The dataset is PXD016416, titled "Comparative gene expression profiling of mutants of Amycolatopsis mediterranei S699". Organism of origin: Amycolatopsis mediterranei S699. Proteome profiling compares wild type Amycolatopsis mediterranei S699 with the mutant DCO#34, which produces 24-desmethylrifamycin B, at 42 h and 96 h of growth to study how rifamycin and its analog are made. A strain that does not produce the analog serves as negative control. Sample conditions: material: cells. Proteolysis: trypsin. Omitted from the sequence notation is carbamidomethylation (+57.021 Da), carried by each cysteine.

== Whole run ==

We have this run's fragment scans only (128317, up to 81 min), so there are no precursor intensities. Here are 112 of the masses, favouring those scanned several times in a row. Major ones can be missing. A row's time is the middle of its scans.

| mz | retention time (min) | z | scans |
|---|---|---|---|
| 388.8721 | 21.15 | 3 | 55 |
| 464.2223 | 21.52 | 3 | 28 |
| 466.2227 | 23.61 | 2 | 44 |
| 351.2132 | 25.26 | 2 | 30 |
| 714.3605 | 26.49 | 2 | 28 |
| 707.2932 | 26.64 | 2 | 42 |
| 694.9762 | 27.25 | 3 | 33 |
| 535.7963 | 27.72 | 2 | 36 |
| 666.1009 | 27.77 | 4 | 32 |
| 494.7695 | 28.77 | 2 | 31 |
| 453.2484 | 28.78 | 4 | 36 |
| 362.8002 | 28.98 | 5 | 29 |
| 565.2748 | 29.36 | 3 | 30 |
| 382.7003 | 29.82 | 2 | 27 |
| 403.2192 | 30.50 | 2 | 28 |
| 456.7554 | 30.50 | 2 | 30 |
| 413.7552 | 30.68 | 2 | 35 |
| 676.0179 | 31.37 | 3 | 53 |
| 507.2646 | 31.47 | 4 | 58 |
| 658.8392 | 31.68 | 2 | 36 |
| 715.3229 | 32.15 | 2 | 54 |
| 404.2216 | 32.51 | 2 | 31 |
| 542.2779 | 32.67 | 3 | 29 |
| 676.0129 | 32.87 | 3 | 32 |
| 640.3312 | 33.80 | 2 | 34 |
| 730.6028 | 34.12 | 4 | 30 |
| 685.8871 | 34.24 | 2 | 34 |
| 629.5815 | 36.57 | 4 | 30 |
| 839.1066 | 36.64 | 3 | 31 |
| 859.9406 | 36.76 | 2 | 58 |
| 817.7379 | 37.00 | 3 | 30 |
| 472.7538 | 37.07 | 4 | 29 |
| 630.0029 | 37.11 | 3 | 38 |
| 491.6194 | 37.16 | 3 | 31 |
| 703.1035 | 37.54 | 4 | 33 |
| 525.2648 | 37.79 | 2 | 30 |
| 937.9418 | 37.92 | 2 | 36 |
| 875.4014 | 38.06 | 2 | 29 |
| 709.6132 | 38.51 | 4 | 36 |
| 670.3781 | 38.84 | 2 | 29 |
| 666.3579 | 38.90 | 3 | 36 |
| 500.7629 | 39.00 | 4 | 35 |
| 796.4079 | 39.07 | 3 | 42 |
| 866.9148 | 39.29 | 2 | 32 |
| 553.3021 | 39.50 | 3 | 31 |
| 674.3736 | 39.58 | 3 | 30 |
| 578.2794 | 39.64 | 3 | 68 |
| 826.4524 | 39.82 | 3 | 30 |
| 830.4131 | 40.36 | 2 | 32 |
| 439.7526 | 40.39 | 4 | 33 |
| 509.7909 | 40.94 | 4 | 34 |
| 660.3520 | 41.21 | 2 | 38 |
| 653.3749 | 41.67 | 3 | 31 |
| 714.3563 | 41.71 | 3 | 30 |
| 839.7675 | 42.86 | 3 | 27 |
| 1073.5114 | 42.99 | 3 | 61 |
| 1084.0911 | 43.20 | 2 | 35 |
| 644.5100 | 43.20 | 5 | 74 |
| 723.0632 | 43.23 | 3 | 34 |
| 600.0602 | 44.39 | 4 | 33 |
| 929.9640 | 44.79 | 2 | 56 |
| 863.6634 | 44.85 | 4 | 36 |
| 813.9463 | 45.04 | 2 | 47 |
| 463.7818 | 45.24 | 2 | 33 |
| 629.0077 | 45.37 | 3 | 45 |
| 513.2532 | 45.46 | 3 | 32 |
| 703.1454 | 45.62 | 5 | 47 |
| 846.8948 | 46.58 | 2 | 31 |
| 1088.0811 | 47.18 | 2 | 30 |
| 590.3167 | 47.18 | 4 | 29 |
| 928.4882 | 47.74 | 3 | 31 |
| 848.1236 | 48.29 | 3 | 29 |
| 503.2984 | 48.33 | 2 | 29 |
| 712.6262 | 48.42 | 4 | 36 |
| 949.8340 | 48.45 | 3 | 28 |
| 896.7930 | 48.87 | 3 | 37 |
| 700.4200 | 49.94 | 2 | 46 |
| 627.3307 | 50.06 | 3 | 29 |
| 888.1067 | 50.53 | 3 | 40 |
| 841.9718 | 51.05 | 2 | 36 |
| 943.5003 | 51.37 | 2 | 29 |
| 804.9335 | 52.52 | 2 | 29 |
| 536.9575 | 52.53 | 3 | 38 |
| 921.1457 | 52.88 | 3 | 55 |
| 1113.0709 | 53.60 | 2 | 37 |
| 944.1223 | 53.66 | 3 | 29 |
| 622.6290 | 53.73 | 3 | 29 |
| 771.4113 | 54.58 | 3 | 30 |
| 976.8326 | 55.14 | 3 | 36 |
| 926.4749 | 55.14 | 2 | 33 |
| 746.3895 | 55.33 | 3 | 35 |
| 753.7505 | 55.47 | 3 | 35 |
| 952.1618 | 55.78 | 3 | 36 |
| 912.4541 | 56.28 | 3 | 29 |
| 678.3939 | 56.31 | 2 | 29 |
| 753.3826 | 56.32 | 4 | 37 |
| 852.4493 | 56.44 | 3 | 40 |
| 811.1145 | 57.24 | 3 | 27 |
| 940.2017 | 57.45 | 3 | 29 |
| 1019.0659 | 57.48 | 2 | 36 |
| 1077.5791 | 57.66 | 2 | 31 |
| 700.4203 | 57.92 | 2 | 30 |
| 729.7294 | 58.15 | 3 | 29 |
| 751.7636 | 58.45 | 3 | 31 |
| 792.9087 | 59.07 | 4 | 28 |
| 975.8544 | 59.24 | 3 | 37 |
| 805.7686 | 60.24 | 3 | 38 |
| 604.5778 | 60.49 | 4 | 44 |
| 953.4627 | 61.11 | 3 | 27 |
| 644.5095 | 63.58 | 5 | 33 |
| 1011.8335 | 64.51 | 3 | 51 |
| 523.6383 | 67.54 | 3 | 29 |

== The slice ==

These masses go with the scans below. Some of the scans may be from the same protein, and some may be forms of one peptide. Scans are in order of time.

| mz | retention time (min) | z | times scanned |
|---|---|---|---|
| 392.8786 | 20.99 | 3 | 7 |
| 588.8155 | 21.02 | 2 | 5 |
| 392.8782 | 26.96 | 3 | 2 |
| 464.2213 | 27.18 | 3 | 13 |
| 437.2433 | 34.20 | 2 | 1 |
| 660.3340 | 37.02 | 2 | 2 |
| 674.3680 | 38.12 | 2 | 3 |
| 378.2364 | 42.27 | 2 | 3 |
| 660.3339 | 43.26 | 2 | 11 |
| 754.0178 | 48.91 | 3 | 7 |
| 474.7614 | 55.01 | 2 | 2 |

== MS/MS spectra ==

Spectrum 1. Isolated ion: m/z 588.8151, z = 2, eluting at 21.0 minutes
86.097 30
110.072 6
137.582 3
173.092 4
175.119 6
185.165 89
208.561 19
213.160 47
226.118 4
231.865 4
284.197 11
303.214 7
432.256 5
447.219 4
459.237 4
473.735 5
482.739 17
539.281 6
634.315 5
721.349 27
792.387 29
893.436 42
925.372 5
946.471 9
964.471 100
Possible peptides:
- VIATASSDEKR (almost certain, 99%)
Protein: NADPH:quinone reductase and related Zn-dependent oxidoreductase (RAM_42405, A0A9R0UDM6)
Annotated peaks: y_1 (175.12), y_2 (303.21), y_3 (432.26), y_5 (634.32), y_6 (721.35), y_7 (792.39), y_8 (893.44), y_8(2+) (447.22), y_9 (964.47), y_9(2+) (482.74), y_10(2+) (539.28), b_2 (213.16), b_3 (284.20), y_9-18(2+) (473.74), a_2 (185.17), int(AT) (173.09), imm. L/I (86.10)

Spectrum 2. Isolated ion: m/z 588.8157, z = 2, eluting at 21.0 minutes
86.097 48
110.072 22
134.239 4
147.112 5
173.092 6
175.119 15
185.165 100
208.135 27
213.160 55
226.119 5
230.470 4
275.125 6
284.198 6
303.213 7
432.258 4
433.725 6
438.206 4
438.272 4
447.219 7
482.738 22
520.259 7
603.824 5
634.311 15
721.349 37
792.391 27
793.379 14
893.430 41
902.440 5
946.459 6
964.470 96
The same precursor as scan 1 and at about the same time. The peaks in common include scan 1's y_3, y_5, y_6, y_7, y_8, y_8(2+), y_9 and y_9(2+).
Possible peptides:
- VIATASSDEKR (almost certain, 99%)
Protein: NADPH:quinone reductase and related Zn-dependent oxidoreductase (RAM_42405, A0A9R0UDM6)
Annotated peaks: y_1 (175.12), y_2 (303.21), y_3 (432.26), y_5 (634.31), y_6 (721.35), y_7 (792.39), y_8 (893.43), y_8(2+) (447.22), y_9 (964.47), y_9(2+) (482.74), b_2 (213.16), b_3 (284.20), y_9-18 (946.46), b_5-18 (438.27), a_2 (185.17), int(AT) (173.09), imm. L/I (86.10)

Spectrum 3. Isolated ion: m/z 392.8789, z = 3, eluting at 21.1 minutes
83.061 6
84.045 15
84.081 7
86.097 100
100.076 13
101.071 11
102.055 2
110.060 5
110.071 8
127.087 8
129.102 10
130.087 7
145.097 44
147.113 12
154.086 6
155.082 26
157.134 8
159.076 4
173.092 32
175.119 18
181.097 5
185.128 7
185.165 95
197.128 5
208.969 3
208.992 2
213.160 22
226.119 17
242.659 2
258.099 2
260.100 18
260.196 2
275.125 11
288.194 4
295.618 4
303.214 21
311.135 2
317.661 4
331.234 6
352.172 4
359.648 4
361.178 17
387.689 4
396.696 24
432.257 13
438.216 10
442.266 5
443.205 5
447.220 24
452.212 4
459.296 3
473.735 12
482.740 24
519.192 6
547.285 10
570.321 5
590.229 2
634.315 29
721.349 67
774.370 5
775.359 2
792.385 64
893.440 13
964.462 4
Same neutral mass as scan 1, in a different charge state and at about the same time. Shared peaks include scan 1's y_3, y_5, y_6, y_7, y_8, y_8(2+), y_9 and y_9(2+).
Possible peptides:
- VIATASSDEKR (almost certain, 99%)
Protein: NADPH:quinone reductase and related Zn-dependent oxidoreductase (RAM_42405, A0A9R0UDM6)
Annotated peaks: y_1 (175.12), y_2 (303.21), y_3 (432.26), y_4 (547.29), y_5 (634.32), y_5(2+) (317.66), y_6 (721.35), y_6(2+) (361.18), y_7 (792.39), y_7(2+) (396.70), y_8 (893.44), y_8(2+) (447.22), y_9 (964.46), y_9(2+) (482.74), b_2 (213.16), y_6-18(2+) (352.17), y_7-18 (774.37), y_7-17 (775.36), y_7-18(2+) (387.69), y_8-18(2+) (438.22), y_9-18(2+) (473.74), a_2 (185.17), int(AT-28) (145.10), int(AT-18) (155.08), int(IA-28) (157.13), int(AS) (159.08), int(AT) (173.09), int(IA) (185.13), imm. E-18 (84.05), imm. K-17 (84.08), imm. L/I (86.10), imm. E (102.06)
Probably mixed in: HHEDAQQALK (3+), giving y_1 (147.11), y_2 (260.20), b_2 (275.13), y_3 (331.23), y_4 (459.30), b_4 (519.19), b_5 (590.23)

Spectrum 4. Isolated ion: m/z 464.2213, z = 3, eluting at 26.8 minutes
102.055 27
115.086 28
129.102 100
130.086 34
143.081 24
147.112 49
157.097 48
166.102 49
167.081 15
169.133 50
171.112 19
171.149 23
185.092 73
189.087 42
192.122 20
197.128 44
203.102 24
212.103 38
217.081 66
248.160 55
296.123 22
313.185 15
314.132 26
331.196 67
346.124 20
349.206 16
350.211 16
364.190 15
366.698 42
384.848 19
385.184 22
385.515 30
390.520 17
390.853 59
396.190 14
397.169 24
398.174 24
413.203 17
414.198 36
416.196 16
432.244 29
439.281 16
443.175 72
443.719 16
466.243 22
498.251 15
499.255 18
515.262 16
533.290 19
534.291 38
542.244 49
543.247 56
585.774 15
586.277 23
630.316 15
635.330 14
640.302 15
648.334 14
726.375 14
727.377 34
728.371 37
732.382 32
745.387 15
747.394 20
Possible peptides: unknown

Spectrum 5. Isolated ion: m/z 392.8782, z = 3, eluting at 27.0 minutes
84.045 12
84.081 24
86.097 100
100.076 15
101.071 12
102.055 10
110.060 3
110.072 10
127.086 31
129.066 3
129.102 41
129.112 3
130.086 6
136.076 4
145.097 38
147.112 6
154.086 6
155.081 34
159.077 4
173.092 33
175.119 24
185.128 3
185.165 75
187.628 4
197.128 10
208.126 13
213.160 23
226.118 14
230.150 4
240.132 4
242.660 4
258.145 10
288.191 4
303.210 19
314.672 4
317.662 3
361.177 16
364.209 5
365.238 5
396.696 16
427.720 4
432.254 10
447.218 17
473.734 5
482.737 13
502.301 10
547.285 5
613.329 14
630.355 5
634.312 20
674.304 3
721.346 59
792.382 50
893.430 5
The same precursor as scan 3, but 6 min later. The peaks in common include scan 3's y_5(2+), y_6, y_6(2+), y_7, y_7(2+), y_8, y_8(2+) and y_9(2+).
Possible peptides:
- VIATASSDEKR (almost certain, 99%)
Protein: NADPH:quinone reductase and related Zn-dependent oxidoreductase (RAM_42405, A0A9R0UDM6)
Annotated peaks: y_1 (175.12), y_2 (303.21), y_3 (432.25), y_4 (547.29), y_5 (634.31), y_5(2+) (317.66), y_6 (721.35), y_6(2+) (361.18), y_7 (792.38), y_7(2+) (396.70), y_8 (893.43), y_8(2+) (447.22), y_9(2+) (482.74), b_2 (213.16), y_9-18(2+) (473.73), a_2 (185.17), int(AT-28) (145.10), int(AT-18) (155.08), int(AS) (159.08), int(AT) (173.09), int(IA) (185.13), int(EK-28) (230.15), int(EK-18) (240.13), int(EK) (258.15), imm. E-18 (84.05), imm. K-17 (84.08), imm. L/I (86.10), imm. E (102.06), imm. R (129.11)

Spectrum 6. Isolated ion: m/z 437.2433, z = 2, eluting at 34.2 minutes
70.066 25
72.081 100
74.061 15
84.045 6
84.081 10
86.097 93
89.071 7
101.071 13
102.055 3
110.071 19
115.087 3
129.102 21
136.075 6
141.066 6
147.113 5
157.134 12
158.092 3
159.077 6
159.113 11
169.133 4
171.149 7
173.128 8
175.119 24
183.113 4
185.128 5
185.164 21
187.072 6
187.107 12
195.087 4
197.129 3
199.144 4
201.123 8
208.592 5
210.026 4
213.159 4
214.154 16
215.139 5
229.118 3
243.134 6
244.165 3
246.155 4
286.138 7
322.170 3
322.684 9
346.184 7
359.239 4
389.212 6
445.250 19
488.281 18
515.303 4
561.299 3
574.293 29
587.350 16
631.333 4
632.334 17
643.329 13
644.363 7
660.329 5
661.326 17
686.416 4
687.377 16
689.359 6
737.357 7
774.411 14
Possible peptides:
- VSIEVNGR (almost certain, 99%)
Protein: Carbon-monoxide dehydrogenase small subunit (RAM_26715, A0A9R0P039)
Annotated peaks: y_1 (175.12), y_3 (346.18), y_4 (445.25), y_5 (574.29), y_6 (687.38), y_7 (774.41), b_2 (187.11), y_1-17 (158.09), a_2 (159.11), int(SI-28) (173.13), int(SI-18) (183.11), int(SI) (201.12), int(IE-28) (215.14), int(EV) (229.12), int(IE) (243.13), imm. V (72.08), imm. E-18 (84.05), imm. L/I (86.10), imm. E (102.06)

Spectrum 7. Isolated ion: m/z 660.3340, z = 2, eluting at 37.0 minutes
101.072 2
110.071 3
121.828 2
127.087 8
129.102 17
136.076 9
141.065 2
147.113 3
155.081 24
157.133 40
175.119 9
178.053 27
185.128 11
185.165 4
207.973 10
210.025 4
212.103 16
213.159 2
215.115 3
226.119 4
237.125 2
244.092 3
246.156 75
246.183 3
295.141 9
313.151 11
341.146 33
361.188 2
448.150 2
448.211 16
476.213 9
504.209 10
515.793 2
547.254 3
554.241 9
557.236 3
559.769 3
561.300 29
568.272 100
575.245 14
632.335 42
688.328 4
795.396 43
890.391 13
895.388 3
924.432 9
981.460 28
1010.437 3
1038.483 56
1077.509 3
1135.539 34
Possible peptides:
- AIPGGEYALSDAR (almost certain, 99%)
Protein: NADPH:quinone reductase and related Zn-dependent oxidoreductase (RAM_42405, A0A9R0UDM6)
Annotated peaks: y_1 (175.12), y_2 (246.16), y_3 (361.19), y_4 (448.21), y_5 (561.30), y_6 (632.34), y_7 (795.40), y_8 (924.43), y_9 (981.46), y_10 (1038.48), y_11 (1135.54), y_11(2+) (568.27), b_2 (185.13), b_7 (688.33), a_2 (157.13), int(PG-28) (127.09), int(PG) (155.08), int(PGG) (212.10), int(GGE) (244.09), int(PGGE) (341.15), int(PGGEY) (504.21), int(PGGEYA) (575.25), imm. Y (136.08)

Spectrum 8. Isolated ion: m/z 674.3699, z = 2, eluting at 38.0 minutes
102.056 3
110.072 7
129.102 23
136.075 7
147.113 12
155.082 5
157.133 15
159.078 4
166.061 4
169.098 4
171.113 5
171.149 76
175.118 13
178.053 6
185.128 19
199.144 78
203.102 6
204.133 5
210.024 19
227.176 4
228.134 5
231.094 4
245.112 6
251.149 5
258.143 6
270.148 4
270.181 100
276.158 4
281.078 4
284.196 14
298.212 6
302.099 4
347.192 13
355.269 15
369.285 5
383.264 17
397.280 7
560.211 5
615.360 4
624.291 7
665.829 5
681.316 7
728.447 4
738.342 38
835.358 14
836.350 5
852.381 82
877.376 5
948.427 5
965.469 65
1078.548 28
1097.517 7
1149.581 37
Possible peptides:
- VVALLNGGGGYAEK (almost certain, 99%)
Protein: NADPH:quinone reductase and related Zn-dependent oxidoreductase (RAM_42405, A0A9R0UDM6)
Annotated peaks: y_1 (147.11), y_2 (276.16), y_3 (347.19), y_6 (624.29), y_7 (681.32), y_8 (738.34), y_9 (852.38), y_10 (965.47), y_11 (1078.55), y_12 (1149.58), b_2 (199.14), b_3 (270.18), b_4 (383.26), y_1-18 (129.10), y_2-18 (258.14), y_9-17 (835.36), y_10-17 (948.43), a_2 (171.15), a_4 (355.27), int(AL-28) (157.13), int(VA) (171.11), int(AL) (185.13), int(LL) (227.18), int(LN) (228.13), int(VAL) (284.20), int(ALL) (298.21), int(VALL) (397.28), imm. E (102.06), imm. Y (136.08)

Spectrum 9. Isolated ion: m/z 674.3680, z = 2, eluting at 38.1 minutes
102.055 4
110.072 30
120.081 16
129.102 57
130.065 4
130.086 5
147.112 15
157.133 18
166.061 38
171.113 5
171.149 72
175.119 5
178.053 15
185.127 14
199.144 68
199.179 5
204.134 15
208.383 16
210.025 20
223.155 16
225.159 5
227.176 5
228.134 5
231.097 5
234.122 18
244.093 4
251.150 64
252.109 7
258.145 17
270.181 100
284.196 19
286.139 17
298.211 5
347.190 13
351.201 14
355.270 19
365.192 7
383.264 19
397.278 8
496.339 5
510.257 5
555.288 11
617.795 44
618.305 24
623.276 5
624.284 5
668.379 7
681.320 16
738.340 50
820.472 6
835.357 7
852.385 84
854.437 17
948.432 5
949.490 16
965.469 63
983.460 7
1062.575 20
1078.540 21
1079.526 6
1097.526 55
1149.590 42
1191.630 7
The same precursor as scan 8 and at about the same time. Recurring here: scan 8's b_4, y_1, y_3, y_7, y_8, y_9, y_10 and y_12.
Possible peptides:
- VVALLNGGGGYAEK (almost certain, 99%)
Protein: NADPH:quinone reductase and related Zn-dependent oxidoreductase (RAM_42405, A0A9R0UDM6)
Annotated peaks: y_1 (147.11), y_3 (347.19), y_4 (510.26), y_7 (681.32), y_8 (738.34), y_9 (852.39), y_10 (965.47), y_12 (1149.59), b_2 (199.14), b_3 (270.18), b_4 (383.26), y_1-18 (129.10), y_1-17 (130.09), y_2-18 (258.15), y_9-17 (835.36), y_10-17 (948.43), b_10-18 (820.47), a_2 (171.15), a_4 (355.27), int(AL-28) (157.13), int(VA) (171.11), int(AL) (185.13), int(LL-28) (199.18), int(LL) (227.18), int(LN) (228.13), int(VAL) (284.20), int(ALL) (298.21), int(VALL) (397.28), imm. E (102.06)

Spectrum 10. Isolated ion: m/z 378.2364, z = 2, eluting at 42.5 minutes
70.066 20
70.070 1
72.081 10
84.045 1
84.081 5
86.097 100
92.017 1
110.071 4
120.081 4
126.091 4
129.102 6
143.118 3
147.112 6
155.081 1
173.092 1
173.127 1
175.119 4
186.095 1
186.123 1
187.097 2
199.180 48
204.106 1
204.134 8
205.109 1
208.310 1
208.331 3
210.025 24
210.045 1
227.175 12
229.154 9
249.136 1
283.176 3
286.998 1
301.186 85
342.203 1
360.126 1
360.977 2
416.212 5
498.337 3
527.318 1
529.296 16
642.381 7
Possible peptides:
- LLLDPGK (almost certain, 99%)
Protein: NADPH:quinone reductase and related Zn-dependent oxidoreductase (RAM_42405, A0A9R0UDM6)
Annotated peaks: y_1 (147.11), y_2 (204.13), y_3 (301.19), y_4 (416.21), y_5 (529.30), y_6 (642.38), b_2 (227.18), y_1-18 (129.10), y_2-18 (186.12), y_3-18 (283.18), a_2 (199.18), int(PG) (155.08), int(LLD) (342.20), imm. P (70.07), imm. K-17 (84.08), imm. L/I (86.10)

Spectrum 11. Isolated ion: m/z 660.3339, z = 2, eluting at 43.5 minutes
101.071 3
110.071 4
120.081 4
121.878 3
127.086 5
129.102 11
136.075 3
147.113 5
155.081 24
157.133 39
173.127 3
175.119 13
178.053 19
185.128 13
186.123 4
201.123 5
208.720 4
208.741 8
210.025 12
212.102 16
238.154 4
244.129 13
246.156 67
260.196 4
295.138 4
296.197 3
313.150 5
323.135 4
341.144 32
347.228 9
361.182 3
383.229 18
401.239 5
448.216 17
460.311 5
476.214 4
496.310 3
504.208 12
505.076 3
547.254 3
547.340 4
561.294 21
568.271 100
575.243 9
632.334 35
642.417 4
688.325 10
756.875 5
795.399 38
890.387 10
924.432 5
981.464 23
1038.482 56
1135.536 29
Same precursor as scan 7, but 6 min later. Recurring here: that scan's y_5, y_6, y_7, y_8, y_9, y_10, y_11 and y_11(2+).
Possible peptides:
- AIPGGEYALSDAR (almost certain, 99%)
Protein: NADPH:quinone reductase and related Zn-dependent oxidoreductase (RAM_42405, A0A9R0UDM6)
Annotated peaks: y_1 (175.12), y_2 (246.16), y_3 (361.18), y_4 (448.22), y_5 (561.29), y_6 (632.33), y_7 (795.40), y_8 (924.43), y_9 (981.46), y_10 (1038.48), y_11 (1135.54), y_11(2+) (568.27), b_2 (185.13), b_7 (688.33), a_2 (157.13), int(PG-28) (127.09), int(PG) (155.08), int(LS-28) (173.13), int(LS) (201.12), int(PGG) (212.10), int(PGGE) (341.14), int(PGGEY) (504.21), int(PGGEYA) (575.24), imm. Y (136.08)

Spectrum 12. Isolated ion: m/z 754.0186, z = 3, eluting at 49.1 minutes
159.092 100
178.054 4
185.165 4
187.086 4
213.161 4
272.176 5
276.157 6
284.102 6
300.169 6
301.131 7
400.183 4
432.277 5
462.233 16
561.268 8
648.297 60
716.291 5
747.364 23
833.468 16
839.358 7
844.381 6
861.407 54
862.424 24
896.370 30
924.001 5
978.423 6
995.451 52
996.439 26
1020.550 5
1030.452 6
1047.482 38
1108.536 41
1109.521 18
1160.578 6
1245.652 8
Possible peptides: no reliable match

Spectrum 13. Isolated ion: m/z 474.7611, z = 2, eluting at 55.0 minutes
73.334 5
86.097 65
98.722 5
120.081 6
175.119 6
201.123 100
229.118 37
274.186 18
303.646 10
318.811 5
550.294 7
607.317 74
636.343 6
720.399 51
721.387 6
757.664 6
Possible peptides:
- DLLGFEVR (almost certain, 99%)
Protein: Glyoxalase/bleomycin resistance protein/dioxygenase (RAM_12870, A0A9R0U7T2)
Annotated peaks: y_1 (175.12), y_2 (274.19), y_4 (550.29), y_5 (607.32), y_6 (720.40), b_2 (229.12), a_2 (201.12), imm. L/I (86.10), imm. F (120.08)

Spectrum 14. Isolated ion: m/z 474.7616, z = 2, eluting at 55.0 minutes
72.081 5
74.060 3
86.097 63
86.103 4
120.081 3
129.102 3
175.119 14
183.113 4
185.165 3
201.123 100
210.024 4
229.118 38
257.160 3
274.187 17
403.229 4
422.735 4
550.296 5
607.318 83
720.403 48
The same precursor as scan 13 and at about the same time. Recurring here: that scan's b_2, y_1, y_2, y_4, y_5 and y_6.
Possible peptides:
- DLLGFEVR (almost certain, 99%)
Protein: Glyoxalase/bleomycin resistance protein/dioxygenase (RAM_12870, A0A9R0U7T2)
Annotated peaks: y_1 (175.12), y_2 (274.19), y_3 (403.23), y_4 (550.30), y_5 (607.32), y_6 (720.40), b_2 (229.12), y_2-17 (257.16), a_2 (201.12), imm. V (72.08), imm. L/I (86.10), imm. F (120.08)

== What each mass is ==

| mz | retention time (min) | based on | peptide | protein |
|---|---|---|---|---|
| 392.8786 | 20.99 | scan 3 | VIATASSDEKR | NADPH:quinone reductase and related Zn-dependent oxidoreductase (A0A9R0UDM6) |
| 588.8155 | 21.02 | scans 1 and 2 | VIATASSDEKR | NADPH:quinone reductase and related Zn-dependent oxidoreductase (A0A9R0UDM6) |
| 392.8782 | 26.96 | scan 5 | VIATASSDEKR | NADPH:quinone reductase and related Zn-dependent oxidoreductase (A0A9R0UDM6) |
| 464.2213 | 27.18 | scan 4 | no label | - |
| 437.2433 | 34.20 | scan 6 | VSIEVNGR | Carbon-monoxide dehydrogenase small subunit (A0A9R0P039) |
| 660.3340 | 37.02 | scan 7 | AIPGGEYALSDAR | NADPH:quinone reductase and related Zn-dependent oxidoreductase (A0A9R0UDM6) |
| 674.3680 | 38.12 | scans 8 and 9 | VVALLNGGGGYAEK | NADPH:quinone reductase and related Zn-dependent oxidoreductase (A0A9R0UDM6) |
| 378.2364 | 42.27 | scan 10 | LLLDPGK | NADPH:quinone reductase and related Zn-dependent oxidoreductase (A0A9R0UDM6) |
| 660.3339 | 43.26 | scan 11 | AIPGGEYALSDAR | NADPH:quinone reductase and related Zn-dependent oxidoreductase (A0A9R0UDM6) |
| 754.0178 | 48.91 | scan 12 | no label | - |
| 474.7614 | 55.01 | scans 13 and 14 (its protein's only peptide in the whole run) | DLLGFEVR | Glyoxalase/bleomycin resistance protein/dioxygenase (A0A9R0U7T2) (rests on one peptide) |

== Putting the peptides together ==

- Scans 1, 2, 3, 5, 7, 8, 9, 10 and 11: 4 peptides of NADPH:quinone reductase and related Zn-dependent oxidoreductase (RAM_42405, A0A9R0UDM6). These scans cover residues 71-84, 155-165, 282-294 and 309-315 of its 315 residues.